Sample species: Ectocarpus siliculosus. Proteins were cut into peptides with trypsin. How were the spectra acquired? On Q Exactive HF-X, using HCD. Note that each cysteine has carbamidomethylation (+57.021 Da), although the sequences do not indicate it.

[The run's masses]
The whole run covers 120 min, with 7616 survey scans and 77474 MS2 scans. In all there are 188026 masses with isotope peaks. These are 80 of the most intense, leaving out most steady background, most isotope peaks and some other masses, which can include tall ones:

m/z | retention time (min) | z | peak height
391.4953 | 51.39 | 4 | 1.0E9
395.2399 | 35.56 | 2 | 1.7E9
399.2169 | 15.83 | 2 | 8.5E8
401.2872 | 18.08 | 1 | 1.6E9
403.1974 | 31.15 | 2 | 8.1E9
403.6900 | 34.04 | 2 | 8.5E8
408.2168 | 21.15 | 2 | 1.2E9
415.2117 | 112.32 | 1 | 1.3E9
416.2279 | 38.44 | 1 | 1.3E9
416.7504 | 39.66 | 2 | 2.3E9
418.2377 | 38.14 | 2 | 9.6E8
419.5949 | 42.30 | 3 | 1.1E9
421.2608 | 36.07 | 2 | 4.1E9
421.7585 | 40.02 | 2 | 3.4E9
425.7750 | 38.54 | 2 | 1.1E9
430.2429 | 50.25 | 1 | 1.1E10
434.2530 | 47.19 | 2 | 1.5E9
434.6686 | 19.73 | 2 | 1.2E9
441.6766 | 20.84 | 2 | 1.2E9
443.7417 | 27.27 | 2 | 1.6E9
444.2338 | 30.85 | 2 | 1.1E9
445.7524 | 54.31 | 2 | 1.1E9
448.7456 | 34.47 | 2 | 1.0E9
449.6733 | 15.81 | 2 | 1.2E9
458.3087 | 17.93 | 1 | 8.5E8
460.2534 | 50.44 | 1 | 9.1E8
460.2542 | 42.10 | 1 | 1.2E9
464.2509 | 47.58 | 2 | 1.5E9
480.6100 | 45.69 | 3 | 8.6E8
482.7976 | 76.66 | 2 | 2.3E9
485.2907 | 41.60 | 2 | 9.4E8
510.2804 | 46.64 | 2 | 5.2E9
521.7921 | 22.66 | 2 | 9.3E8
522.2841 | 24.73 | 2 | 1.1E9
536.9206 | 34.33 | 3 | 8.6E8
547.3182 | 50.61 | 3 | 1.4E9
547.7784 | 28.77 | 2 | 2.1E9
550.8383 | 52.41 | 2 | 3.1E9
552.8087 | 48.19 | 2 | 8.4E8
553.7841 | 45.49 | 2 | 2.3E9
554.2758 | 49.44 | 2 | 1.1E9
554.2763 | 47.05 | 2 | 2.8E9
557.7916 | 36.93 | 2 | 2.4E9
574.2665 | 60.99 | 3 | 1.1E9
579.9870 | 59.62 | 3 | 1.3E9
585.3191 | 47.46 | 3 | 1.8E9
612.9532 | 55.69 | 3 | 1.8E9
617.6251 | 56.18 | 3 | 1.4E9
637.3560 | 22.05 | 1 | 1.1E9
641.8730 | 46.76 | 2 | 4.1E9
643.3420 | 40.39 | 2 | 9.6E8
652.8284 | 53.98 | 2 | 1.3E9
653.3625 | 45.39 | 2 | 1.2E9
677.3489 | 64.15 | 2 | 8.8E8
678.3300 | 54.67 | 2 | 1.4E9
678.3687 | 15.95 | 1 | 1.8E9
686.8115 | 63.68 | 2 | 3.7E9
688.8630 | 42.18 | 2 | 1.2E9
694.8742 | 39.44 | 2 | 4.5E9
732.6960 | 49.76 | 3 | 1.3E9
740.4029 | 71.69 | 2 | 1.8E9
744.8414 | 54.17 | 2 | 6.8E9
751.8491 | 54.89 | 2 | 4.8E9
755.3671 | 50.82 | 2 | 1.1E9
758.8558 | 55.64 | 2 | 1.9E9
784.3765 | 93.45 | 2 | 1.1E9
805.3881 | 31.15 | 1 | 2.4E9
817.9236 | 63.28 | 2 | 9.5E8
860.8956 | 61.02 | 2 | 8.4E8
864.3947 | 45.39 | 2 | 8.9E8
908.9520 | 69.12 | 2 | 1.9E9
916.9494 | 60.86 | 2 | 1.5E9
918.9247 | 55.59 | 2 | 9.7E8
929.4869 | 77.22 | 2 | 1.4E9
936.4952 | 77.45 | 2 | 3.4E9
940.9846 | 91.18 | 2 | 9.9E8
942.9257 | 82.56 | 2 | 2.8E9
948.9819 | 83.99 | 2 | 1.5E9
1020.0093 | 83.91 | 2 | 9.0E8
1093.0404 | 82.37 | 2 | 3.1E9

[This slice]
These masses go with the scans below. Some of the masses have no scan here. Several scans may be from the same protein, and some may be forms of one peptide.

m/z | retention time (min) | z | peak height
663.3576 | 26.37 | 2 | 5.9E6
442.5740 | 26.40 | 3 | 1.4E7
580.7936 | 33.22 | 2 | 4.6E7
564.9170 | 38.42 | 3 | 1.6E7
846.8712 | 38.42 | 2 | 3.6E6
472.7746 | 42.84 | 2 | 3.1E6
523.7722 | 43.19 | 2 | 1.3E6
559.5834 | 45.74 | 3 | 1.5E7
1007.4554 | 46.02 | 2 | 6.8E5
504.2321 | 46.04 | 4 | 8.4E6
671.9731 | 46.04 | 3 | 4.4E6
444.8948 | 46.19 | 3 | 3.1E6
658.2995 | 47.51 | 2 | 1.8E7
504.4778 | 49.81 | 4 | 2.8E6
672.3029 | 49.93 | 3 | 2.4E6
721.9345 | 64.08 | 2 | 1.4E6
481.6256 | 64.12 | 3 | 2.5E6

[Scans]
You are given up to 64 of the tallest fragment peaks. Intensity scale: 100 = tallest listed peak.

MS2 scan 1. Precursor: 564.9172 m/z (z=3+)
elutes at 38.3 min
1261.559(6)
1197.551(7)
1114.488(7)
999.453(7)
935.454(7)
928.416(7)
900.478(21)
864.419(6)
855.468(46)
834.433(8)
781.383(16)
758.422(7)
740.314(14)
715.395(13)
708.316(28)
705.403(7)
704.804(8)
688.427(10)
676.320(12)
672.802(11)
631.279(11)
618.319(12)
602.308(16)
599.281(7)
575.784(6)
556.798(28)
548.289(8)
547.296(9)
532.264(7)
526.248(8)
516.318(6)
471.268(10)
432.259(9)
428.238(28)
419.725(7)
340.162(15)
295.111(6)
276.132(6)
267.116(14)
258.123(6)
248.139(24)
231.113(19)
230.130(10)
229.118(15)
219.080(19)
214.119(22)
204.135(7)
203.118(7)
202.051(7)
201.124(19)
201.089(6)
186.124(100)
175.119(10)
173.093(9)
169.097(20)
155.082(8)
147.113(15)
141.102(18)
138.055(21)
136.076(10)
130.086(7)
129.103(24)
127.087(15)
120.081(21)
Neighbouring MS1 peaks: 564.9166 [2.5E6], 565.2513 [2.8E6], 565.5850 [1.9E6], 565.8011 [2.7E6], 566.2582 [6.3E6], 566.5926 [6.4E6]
Interpreted peaks:
147.113,y1 +K
432.259,y3 +RE
618.319,y5 +AD
781.383,y6 +Y
928.416,y7 +M[+15.9949]
999.453,y8 +A
1114.488,y9 +D
1261.559,y10 +F
631.279,y10^2
704.804,y11^2 +M[+15.9949]
740.314,y12^2 +A
214.119,b2 +NV
129.103,y1-H2O
130.086,y1-NH3
864.419,y7-CH4SO
935.454,y8-CH4SO
1197.551,y10-CH4SO
599.281,y10-CH4SO^2
672.802,y11-CH4SO^2
708.316,y12-CH4SO^2
186.124,a2
120.081,Imm-F
136.076,Imm-Y
Peptide: NVAM[+15.9949]FDAM[+15.9949]YADREK, 0.99
Source protein: Serine/threonine-protein phosphatase (PP, D8LS29)

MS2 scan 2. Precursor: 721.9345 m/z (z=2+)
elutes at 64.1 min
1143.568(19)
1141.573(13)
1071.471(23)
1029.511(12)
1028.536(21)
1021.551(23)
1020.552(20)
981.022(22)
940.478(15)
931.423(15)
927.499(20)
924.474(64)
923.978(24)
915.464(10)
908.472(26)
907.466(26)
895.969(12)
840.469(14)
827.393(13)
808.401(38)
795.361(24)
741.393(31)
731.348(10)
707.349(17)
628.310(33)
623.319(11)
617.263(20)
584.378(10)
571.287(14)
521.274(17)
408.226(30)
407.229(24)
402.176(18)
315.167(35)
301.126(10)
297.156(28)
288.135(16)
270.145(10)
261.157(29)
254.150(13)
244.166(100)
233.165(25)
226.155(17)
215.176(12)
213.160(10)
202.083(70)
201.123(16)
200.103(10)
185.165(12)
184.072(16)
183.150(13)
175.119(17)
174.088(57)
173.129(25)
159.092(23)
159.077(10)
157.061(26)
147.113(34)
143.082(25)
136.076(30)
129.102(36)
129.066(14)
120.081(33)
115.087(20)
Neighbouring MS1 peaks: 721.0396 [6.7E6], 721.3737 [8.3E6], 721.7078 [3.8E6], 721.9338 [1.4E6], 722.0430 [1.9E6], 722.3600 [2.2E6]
Interpreted peaks:
147.113,y1 +K
584.378,y5
261.157,b2 +FI
129.102,y1-H2O
233.165,a2
120.081,Imm-F
Peptide: FIEEVIKPLVQK, 0.90
Source protein: Dihydroorotase, mitochondrial (Esi_0021_0103, D7FQY0)
Further peaks fit a co-eluting peptide: NSLGSSNRDPILVTWNYPK, charge 3, m/z 721.04; its peaks: b2 202.083, y2 244.166, b3 315.167, y3 407.229, y4 521.274, y5 707.349, y6 808.401, y7 907.466, b9 931.423, y8 1020.552

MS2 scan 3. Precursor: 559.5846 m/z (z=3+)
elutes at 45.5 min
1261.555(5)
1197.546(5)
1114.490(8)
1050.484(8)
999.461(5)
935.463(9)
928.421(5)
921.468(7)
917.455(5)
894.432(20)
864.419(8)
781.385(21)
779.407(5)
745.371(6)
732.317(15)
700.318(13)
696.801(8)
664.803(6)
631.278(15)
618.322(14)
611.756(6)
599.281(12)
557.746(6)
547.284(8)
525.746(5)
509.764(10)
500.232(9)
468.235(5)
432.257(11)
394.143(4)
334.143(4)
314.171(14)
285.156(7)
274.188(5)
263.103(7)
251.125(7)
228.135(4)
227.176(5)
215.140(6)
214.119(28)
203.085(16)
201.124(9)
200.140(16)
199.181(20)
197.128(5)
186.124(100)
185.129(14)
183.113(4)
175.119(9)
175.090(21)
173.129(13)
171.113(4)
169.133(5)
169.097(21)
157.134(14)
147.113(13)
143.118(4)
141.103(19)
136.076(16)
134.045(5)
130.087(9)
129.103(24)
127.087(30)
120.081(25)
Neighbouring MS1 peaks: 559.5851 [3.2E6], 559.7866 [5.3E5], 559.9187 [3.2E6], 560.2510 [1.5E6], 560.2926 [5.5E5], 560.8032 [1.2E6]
Relative to scan 1, the neutral mass is about 16.00 Da lighter. The peaks in common include that scan's y3, y5, y6, y7, y8, y9, y10 and y10^2. Moved by the same mass, divided by the ion's charge: that scan's y11^2 to 696.801, y12^2 to 732.317.
Interpreted peaks:
147.113,y1 +K
432.257,y3 +RE
547.284,y4 +D
618.322,y5 +A
781.385,y6 +Y
928.421,y7 +M[+15.9949]
999.461,y8 +A
500.232,y8^2
1114.490,y9 +D
557.746,y9^2
1261.555,y10 +F
631.278,y10^2
696.801,y11^2 +M
732.317,y12^2 +A
214.119,b2 +NV
285.156,b3 +A
129.103,y1-H2O
130.087,y1-NH3
864.419,y7-CH4SO
935.463,y8-CH4SO
468.235,y8-CH4SO^2
1050.484,y9-CH4SO
525.746,y9-CH4SO^2
599.281,y10-CH4SO^2
664.803,y11-CH4SO^2
700.318,y12-CH4SO^2
186.124,a2
143.118,int VA-CO
171.113,int VA
175.090,int AM-CO
203.085,int AM
263.103,int FD
334.143,int FDA
394.143,int MFD
120.081,Imm-F
136.076,Imm-Y
Peptide: NVAMFDAM[+15.9949]YADREK, 0.99
Source protein: Serine/threonine-protein phosphatase (PP, D8LS29)

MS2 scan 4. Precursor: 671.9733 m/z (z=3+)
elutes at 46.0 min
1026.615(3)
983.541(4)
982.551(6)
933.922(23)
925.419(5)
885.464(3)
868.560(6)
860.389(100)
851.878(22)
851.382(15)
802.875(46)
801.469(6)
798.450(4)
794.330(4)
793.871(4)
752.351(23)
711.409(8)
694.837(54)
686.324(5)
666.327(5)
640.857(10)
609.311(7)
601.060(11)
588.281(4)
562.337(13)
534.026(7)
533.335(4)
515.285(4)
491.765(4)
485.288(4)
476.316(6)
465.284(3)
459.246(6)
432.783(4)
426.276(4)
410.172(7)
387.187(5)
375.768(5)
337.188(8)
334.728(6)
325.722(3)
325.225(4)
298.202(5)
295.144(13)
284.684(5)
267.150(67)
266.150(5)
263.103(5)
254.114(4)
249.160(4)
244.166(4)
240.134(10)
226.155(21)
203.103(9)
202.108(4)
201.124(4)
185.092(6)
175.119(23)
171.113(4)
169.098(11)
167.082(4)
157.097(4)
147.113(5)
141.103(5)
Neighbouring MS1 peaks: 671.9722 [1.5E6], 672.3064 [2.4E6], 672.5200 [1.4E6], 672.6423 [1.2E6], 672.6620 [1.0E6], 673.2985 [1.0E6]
Interpreted peaks:
175.119,y1 +R
459.246,y3 +FH
609.311,y10^2
666.327,y11^2 +N
694.837,y12^2 +G
752.351,y13^2 +D
802.875,y14^2 +T
860.389,y15^2 +D
933.922,y16^2 +F
295.144,b2 +FF
410.172,b3 +D
851.878,b15^2
686.324,y12-NH3^2
793.871,y14-H2O^2
851.382,y15-H2O^2
267.150,a2
201.124,int SI
263.103,int FD
Peptide: FFDTDGNGSISREEFHR, 0.99
Source protein: Serine/threonine-protein phosphatase (PP, D8LS29)

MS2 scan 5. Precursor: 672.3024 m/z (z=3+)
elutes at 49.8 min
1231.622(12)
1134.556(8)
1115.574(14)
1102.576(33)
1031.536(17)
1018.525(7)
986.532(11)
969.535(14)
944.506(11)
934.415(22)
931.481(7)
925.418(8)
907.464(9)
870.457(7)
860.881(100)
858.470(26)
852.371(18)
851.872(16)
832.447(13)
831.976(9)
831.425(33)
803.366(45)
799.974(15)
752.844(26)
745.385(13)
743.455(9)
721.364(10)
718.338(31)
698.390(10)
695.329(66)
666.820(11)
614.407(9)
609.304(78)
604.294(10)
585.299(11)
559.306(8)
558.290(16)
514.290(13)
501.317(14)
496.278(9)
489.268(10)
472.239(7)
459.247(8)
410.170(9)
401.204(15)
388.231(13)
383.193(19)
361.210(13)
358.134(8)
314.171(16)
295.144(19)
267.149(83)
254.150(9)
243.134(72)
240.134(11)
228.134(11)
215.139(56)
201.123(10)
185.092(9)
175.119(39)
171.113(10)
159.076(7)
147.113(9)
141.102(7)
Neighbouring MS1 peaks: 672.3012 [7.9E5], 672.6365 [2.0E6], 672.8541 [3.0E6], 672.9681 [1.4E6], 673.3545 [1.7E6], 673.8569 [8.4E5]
Against scan 4, the neutral mass is about 0.99 Da heavier. The peaks in common include scan 4's b2, b3, y1, y3 and y10^2. Moved by the same mass, divided by the ion's charge: that scan's b15^2 to 852.371, y11^2 to 666.820, y12^2 to 695.329, y13^2 to 752.844, y14^2 to 803.366.
Interpreted peaks:
175.119,y1 +R
459.247,y3 +FH
609.304,y10^2
666.820,y11^2 +N[+0.9840]
695.329,y12^2 +G
752.844,y13^2 +D
803.366,y14^2 +T
860.881,y15^2 +D
934.415,y16^2 +F
295.144,b2 +FF
410.170,b3 +D
852.371,b15^2
851.872,y15-H2O^2
925.418,y16-H2O^2
267.149,a2
201.123,int SI
Peptide: FFDTDGN[+0.9840]GSISREEFHR, 0.99
Source protein: Serine/threonine-protein phosphatase (PP, D8LS29)

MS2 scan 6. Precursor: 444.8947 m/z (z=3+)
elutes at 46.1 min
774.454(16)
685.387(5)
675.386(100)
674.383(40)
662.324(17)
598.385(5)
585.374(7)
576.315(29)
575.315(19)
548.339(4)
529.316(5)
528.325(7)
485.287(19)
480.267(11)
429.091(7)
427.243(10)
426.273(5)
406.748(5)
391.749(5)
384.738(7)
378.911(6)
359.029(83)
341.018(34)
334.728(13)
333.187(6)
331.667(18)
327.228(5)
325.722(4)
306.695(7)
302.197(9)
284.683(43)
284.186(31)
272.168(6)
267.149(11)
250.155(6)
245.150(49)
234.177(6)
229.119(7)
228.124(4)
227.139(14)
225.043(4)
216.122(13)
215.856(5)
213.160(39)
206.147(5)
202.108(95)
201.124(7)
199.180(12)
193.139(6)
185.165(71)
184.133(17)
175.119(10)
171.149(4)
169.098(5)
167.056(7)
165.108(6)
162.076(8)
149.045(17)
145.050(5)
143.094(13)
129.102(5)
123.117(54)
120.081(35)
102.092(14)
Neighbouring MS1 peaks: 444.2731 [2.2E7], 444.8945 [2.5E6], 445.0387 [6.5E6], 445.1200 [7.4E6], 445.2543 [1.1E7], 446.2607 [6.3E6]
Interpreted peaks:
175.119,y1 +R
480.267,y4 +PHA
267.149,a2
120.081,Imm-F
Peptide: FFLGTDTAPHAR, 0.60
Source protein: Dihydroorotase, mitochondrial (Esi_0021_0103, D7FQY0), if the peptide is right

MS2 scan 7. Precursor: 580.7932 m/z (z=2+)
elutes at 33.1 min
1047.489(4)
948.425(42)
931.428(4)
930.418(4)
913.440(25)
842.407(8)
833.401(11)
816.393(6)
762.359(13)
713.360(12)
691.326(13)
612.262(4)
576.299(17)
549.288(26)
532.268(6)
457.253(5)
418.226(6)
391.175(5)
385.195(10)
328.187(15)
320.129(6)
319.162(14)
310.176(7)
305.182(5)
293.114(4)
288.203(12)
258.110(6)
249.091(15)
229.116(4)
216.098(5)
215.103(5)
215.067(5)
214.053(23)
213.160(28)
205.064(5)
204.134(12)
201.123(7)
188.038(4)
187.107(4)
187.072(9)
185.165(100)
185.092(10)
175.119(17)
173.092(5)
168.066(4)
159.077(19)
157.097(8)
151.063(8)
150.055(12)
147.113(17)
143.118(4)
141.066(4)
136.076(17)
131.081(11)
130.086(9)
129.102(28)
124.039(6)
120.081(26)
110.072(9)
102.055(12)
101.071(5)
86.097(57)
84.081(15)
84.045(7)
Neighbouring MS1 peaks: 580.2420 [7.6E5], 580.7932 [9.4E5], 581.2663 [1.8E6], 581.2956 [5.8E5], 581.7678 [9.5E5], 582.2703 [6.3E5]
Interpreted peaks:
147.113,y1 +K
204.134,y2 +G
319.162,y3 +D
418.226,y4 +V
576.299,y6 +GT
691.326,y7 +D
762.359,y8 +A
833.401,y9 +A
948.425,y10 +D
1047.489,y11 +V
213.160,b2 +LV
328.187,b3 +D
129.102,y1-H2O
130.086,y1-NH3
187.107,y2-NH3
930.418,y10-H2O
310.176,b3-H2O
185.165,a2
131.081,int GT-CO
141.066,int GT-H2O
159.077,int GT
187.072,int DA
201.123,int TV
215.103,int VD
258.110,int DAA
84.081,Imm-K-NH3
86.097,Imm-L/I
931.428,y10-H2O isotope
Peptide: LVDAADGTVDGK, 0.99
Source protein: Serine/threonine-protein phosphatase (PP, D8LS29)
Further peaks fit a co-eluting peptide: TM[+15.9949]AEGGAAFYK, charge 2, m/z 581.27; its peaks: b2 249.091, b3 320.129, y7 713.360, y8 842.407, y9 913.440

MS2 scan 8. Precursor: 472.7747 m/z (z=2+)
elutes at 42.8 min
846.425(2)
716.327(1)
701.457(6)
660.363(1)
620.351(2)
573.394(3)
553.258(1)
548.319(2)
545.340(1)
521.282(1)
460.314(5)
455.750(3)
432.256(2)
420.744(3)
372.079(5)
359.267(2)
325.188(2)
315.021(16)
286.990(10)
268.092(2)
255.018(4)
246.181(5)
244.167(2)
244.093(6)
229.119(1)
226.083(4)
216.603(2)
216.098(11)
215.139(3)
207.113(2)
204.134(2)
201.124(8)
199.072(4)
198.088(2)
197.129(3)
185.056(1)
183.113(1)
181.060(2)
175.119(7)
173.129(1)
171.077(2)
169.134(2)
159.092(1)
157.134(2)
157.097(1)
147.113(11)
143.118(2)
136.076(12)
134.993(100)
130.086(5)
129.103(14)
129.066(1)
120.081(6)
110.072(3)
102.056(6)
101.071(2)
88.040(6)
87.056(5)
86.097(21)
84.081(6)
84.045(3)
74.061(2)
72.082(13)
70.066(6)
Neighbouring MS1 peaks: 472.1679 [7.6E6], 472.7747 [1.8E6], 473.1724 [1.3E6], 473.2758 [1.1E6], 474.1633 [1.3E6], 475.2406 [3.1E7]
Interpreted peaks:
147.113,y1 +K
246.181,y2 +V
359.267,y3 +L
460.314,y4 +T
573.394,y5 +L
701.457,y7 +GA
244.093,b2 +NE
129.103,y1-H2O
130.086,y1-NH3
226.083,b2-H2O
87.056,a1
216.098,a2
72.082,Imm-V
74.061,Imm-T
84.045,Imm-E-H2O
84.081,Imm-K-NH3
86.097,Imm-L/I
102.056,Imm-E
Peptide: NEGALTLVK, 0.99
Source protein: Dihydroorotase, mitochondrial (Esi_0021_0103, D7FQY0)

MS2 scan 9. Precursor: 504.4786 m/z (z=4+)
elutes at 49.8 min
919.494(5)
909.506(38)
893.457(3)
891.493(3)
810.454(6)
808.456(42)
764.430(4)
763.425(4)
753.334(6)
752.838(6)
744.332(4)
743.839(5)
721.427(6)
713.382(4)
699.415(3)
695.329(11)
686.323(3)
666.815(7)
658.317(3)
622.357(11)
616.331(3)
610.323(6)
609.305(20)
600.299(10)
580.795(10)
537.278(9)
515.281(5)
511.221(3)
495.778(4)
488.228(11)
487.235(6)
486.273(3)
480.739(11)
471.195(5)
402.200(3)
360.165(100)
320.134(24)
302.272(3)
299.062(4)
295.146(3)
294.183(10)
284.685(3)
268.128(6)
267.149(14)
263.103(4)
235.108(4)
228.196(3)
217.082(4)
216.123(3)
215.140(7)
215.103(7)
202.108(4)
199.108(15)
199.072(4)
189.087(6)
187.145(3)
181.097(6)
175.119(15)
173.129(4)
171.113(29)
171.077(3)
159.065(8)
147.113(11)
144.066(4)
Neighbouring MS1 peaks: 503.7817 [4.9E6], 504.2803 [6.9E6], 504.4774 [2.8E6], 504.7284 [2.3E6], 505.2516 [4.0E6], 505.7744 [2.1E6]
Same neutral mass as scan 5, at another charge and at about the same time. Shared peaks include that scan's b2, y1, y10^2, y11^2, y12^2 and y13^2.
Interpreted peaks:
175.119,y1 +R
480.739,y7^2
537.278,y8^2 +I
580.795,y9^2 +S
609.305,y10^2 +G
666.815,y11^2 +N[+0.9840]
695.329,y12^2 +G
752.838,y13^2 +D
295.146,b2 +FF
511.221,b4 +DT
600.299,y10-H2O^2
658.317,y11-NH3^2
686.323,y12-H2O^2
743.839,y13-H2O^2
744.332,y13-NH3^2
267.149,a2
753.334,y13^2 isotope
Peptide: FFDTDGN[+0.9840]GSISREEFHR, 0.99
Source protein: Serine/threonine-protein phosphatase (PP, D8LS29)

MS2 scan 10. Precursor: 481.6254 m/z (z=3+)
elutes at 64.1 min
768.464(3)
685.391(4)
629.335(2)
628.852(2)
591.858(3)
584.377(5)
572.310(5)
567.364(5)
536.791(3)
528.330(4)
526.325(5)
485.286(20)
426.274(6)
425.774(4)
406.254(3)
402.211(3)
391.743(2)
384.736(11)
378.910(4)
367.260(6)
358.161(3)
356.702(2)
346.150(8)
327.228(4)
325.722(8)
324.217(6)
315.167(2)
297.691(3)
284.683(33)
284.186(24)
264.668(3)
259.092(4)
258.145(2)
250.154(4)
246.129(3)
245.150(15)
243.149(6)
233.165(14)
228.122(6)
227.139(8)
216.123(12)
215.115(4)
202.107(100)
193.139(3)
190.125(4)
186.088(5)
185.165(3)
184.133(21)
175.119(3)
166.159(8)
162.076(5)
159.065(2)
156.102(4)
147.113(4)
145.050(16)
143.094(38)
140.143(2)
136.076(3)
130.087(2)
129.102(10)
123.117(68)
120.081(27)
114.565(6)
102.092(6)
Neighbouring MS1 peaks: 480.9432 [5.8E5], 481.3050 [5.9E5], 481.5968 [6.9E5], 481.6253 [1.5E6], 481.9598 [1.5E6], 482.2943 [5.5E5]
Interpreted peaks:
147.113,y1 +K
584.377,y5
591.858,y10^2
129.102,y1-H2O
130.087,y1-NH3
258.145,y2-NH3
243.149,b2-H2O
233.165,a2
120.081,Imm-F
Peptide: FIEEVIKPLVQK, 0.90
Source protein: Dihydroorotase, mitochondrial (Esi_0021_0103, D7FQY0)

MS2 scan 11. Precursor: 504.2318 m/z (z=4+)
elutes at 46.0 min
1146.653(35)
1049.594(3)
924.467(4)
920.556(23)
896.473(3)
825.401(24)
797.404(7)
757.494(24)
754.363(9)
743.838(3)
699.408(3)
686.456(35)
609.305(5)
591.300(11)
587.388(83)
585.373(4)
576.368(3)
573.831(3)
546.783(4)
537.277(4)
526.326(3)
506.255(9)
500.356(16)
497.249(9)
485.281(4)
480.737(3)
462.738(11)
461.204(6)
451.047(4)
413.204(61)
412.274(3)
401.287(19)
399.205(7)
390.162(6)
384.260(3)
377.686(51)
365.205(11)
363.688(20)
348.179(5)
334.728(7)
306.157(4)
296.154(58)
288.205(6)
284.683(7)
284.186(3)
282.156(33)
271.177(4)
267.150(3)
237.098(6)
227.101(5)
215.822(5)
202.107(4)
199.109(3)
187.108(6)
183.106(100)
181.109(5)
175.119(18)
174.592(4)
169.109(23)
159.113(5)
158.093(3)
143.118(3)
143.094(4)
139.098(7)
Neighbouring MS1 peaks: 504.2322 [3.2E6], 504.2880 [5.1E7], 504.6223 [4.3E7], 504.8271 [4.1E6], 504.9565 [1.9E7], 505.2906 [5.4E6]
Compared with scan 9, this peptide measures about 0.99 Da lighter. Recurring here: scan 9's y1, y7^2, y8^2 and y10^2.
Interpreted peaks:
175.119,y1 +R
480.737,y7^2
537.277,y8^2 +I
609.305,y10^2 +GS
158.093,y1-NH3
743.838,y13-NH3^2
267.150,a2
Peptide: FFDTDGNGSISREEFHR, 0.90
Source protein: Serine/threonine-protein phosphatase (PP, D8LS29)

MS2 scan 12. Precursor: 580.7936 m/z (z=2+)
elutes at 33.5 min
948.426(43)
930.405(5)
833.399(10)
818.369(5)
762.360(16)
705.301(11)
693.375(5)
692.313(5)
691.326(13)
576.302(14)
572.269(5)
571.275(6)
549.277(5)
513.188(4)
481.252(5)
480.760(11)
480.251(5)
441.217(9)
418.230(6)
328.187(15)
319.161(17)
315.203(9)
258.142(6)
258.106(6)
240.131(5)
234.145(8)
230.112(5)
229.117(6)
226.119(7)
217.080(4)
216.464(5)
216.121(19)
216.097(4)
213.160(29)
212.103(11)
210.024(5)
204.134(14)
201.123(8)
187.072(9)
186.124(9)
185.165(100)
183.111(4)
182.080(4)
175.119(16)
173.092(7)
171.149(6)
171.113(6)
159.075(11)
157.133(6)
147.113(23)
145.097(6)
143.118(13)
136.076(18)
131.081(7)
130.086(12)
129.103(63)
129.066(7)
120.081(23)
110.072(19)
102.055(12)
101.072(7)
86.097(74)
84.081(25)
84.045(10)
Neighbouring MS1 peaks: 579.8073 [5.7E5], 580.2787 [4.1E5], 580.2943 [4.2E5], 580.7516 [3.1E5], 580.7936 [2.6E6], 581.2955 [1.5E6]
Same precursor as scan 7 and at about the same time. Shared peaks include scan 7's y2, y3, y4, y6, y7, y8, y9 and y10.
Interpreted peaks:
147.113,y1 +K
204.134,y2 +G
319.161,y3 +D
418.230,y4 +V
576.302,y6 +GT
691.326,y7 +D
762.360,y8 +A
833.399,y9 +A
948.426,y10 +D
213.160,b2 +LV
328.187,b3 +D
129.103,y1-H2O
130.086,y1-NH3
186.124,y2-H2O
185.165,a2
131.081,int GT-CO
159.075,int GT
183.111,int TV-H2O
187.072,int DA
201.123,int TV
258.106,int DAA
258.142,int GTV
84.081,Imm-K-NH3
86.097,Imm-L/I
Peptide: LVDAADGTVDGK, 0.99
Source protein: Serine/threonine-protein phosphatase (PP, D8LS29)

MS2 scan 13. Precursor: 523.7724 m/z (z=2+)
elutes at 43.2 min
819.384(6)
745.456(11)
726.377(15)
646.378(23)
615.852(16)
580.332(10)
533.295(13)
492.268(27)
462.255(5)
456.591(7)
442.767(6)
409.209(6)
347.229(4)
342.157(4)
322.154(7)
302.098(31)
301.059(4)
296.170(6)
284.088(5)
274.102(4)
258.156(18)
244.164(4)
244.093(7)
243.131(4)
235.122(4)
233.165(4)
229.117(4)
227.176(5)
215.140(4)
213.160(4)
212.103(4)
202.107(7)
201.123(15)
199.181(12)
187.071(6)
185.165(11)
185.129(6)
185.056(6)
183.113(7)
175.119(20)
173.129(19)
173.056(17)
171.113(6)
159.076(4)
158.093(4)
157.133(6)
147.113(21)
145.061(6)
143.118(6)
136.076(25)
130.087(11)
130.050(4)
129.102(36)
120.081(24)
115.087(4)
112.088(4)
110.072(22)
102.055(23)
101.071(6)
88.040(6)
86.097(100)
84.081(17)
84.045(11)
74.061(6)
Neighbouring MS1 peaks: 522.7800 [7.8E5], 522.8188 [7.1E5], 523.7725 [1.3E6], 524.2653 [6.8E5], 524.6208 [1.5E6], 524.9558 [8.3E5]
Interpreted peaks:
147.113,y1 +K
347.229,y3 +TV
462.255,y4 +D
533.295,y5 +A
646.378,y6 +L
173.056,b2 +DG
302.098,b3 +E
129.102,y1-H2O
130.087,y1-NH3
284.088,b3-H2O
88.040,a1
145.061,a2
274.102,a3
74.061,Imm-T
84.045,Imm-E-H2O
84.081,Imm-K-NH3
86.097,Imm-L/I
102.055,Imm-E
Peptide: DGEVLADTVK, 0.99
Source protein: Dihydroorotase, mitochondrial (Esi_0021_0103, D7FQY0)

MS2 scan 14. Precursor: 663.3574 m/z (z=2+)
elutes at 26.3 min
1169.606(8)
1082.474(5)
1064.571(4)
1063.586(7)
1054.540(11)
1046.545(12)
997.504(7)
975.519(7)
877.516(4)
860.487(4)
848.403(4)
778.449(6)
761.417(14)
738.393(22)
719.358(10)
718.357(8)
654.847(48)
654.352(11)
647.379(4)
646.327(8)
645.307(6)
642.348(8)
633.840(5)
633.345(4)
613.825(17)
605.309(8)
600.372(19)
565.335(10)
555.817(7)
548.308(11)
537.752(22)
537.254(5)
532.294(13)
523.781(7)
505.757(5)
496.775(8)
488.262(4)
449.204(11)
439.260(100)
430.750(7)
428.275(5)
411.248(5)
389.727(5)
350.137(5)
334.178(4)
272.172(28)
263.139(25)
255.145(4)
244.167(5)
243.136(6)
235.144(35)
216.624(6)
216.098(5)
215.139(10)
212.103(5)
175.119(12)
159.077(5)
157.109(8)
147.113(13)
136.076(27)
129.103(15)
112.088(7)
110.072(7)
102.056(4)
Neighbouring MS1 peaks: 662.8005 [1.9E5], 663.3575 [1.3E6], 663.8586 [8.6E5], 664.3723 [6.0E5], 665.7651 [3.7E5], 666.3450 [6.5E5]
Interpreted peaks:
175.119,y1 +R
272.172,y2 +P
428.275,y3 +R
565.335,y4 +H
778.449,y6 +NV
389.727,y6^2
877.516,y7 +V
439.260,y7^2
496.775,y8^2 +D
1063.586,y9 +A
532.294,y9^2
613.825,y10^2 +Y
263.139,b2 +VY
334.178,b3 +A
449.204,b4 +D
1054.540,b9
157.109,y1-H2O
255.145,y2-NH3
411.248,y3-NH3
548.308,y4-NH3
647.379,y5-NH3
761.417,y6-NH3
860.487,y7-NH3
430.750,y7-NH3^2
975.519,y8-NH3
488.262,y8-NH3^2
1046.545,y9-NH3
523.781,y9-NH3^2
605.309,y10-NH3^2
235.144,a2
654.352,prec-H2O^2
654.847,prec-NH3^2
350.137,int YAD
110.072,Imm-H
112.088,Imm-R-NH3
136.076,Imm-Y
Peptide: VYADVNVHRPR, 0.99
Source protein: non-specific serine/threonine protein kinase (Esi_0174_0014, D8LGL7)

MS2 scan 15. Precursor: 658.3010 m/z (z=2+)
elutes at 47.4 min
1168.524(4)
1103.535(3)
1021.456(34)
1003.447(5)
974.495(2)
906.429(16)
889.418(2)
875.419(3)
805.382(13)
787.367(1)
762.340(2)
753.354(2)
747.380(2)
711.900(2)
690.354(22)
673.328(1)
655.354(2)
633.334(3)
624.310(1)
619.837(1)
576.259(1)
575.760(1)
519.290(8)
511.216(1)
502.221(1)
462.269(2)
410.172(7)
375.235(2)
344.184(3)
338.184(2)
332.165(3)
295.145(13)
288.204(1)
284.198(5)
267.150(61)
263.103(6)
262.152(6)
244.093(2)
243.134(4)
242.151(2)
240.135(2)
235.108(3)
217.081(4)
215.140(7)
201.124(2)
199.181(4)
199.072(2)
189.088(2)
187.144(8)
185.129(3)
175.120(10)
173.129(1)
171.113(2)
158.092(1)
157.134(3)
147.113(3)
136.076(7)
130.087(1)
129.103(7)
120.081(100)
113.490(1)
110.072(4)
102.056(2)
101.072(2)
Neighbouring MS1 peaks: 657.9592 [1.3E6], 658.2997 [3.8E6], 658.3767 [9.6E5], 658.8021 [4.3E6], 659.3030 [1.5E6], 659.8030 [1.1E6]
Relative to scan 4, this peptide measures about 698.31 Da lighter. The peaks in common include that scan's b2, b3 and y1.
Interpreted peaks:
175.120,y1 +R
262.152,y2 +S
375.235,y3 +I
462.269,y4 +S
519.290,y5 +G
633.334,y6 +N
690.354,y7 +G
805.382,y8 +D
906.429,y9 +T
1021.456,y10 +D
1168.524,y11 +F
295.145,b2 +FF
410.172,b3 +D
511.216,b4 +T
158.092,y1-NH3
673.328,y7-NH3
787.367,y8-H2O
1003.447,y10-H2O
575.760,y11-H2O^2
576.259,y11-NH3^2
267.150,a2
173.129,int SI-CO
189.088,int DT-CO
199.072,int DT-H2O
201.124,int SI
217.081,int DT
235.108,int FD-CO
263.103,int FD
120.081,Imm-F
Peptide: FFDTDGNGSISR, 0.99
Source protein: Serine/threonine-protein phosphatase (PP, D8LS29)

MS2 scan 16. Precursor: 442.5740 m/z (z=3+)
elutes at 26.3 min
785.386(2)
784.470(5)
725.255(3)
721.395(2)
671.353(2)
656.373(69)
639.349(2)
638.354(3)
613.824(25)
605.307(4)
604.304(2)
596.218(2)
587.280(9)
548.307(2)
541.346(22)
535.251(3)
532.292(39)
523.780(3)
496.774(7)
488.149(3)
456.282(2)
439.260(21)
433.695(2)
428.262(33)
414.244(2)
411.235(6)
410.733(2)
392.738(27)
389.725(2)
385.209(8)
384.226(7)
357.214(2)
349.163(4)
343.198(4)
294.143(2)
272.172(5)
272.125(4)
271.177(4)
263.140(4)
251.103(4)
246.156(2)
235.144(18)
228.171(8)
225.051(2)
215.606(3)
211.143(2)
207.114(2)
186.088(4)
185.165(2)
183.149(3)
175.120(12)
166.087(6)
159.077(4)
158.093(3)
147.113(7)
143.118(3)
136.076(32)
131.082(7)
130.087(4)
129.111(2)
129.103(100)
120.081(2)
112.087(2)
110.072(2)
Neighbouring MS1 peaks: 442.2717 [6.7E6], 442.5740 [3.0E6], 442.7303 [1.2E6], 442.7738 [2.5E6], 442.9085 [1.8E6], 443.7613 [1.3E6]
The same neutral mass as scan 14, at another charge and at about the same time. Shared peaks include that scan's b2, y1, y2, y6^2, y7^2, y8^2, y9^2 and y10^2.
Interpreted peaks:
175.120,y1 +R
272.172,y2 +P
389.725,y6^2
439.260,y7^2 +V
496.774,y8^2 +D
532.292,y9^2 +A
613.824,y10^2 +Y
263.140,b2 +VY
158.093,y1-NH3
548.307,y4-NH3
523.780,y9-NH3^2
605.307,y10-NH3^2
235.144,a2
110.072,Imm-H
112.087,Imm-R-NH3
136.076,Imm-Y
Peptide: VYADVNVHRPR, 0.99
Source protein: non-specific serine/threonine protein kinase (Esi_0174_0014, D8LGL7)

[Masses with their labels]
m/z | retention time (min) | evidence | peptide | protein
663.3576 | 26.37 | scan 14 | VYADVNVHRPR | non-specific serine/threonine protein kinase (D8LGL7)
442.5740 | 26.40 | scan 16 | VYADVNVHRPR | non-specific serine/threonine protein kinase (D8LGL7)
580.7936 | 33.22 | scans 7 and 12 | LVDAADGTVDGK | Serine/threonine-protein phosphatase (D8LS29)
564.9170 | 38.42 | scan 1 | NVAM[+15.9949]FDAM[+15.9949]YADREK | Serine/threonine-protein phosphatase (D8LS29)
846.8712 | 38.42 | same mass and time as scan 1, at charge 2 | NVAM[+15.9949]FDAM[+15.9949]YADREK | Serine/threonine-protein phosphatase (D8LS29)
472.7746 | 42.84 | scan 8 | NEGALTLVK | Dihydroorotase, mitochondrial (D7FQY0)
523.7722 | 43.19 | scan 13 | DGEVLADTVK | Dihydroorotase, mitochondrial (D7FQY0)
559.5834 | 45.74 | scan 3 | NVAMFDAM[+15.9949]YADREK | Serine/threonine-protein phosphatase (D8LS29)
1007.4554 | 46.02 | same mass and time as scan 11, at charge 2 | FFDTDGNGSISREEFHR | Serine/threonine-protein phosphatase (D8LS29)
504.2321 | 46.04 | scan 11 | FFDTDGNGSISREEFHR | Serine/threonine-protein phosphatase (D8LS29)
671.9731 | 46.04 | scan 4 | FFDTDGNGSISREEFHR | Serine/threonine-protein phosphatase (D8LS29)
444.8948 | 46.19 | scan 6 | FFLGTDTAPHAR (uncertain) | Dihydroorotase, mitochondrial (D7FQY0), if the peptide is right
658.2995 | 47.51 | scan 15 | FFDTDGNGSISR | Serine/threonine-protein phosphatase (D8LS29)
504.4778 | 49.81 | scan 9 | FFDTDGN[+0.9840]GSISREEFHR | Serine/threonine-protein phosphatase (D8LS29)
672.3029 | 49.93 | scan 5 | FFDTDGN[+0.9840]GSISREEFHR | Serine/threonine-protein phosphatase (D8LS29)
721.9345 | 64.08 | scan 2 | FIEEVIKPLVQK | Dihydroorotase, mitochondrial (D7FQY0)
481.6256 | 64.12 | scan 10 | FIEEVIKPLVQK | Dihydroorotase, mitochondrial (D7FQY0)

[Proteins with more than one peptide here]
- Scans 1, 3, 4, 5, 7, 9, 11, 12 and 15: 4 peptides of Serine/threonine-protein phosphatase (PP, D8LS29). These scans cover residues 492-505, 512-528 and 572-583 of its 587 residues.
- Scans 2, 8, 10 and 13: 3 peptides of Dihydroorotase, mitochondrial (Esi_0021_0103, D7FQY0). These scans cover residues 21-30, 156-167 and 308-316 of its 357 residues. Scan 6 may belong here too.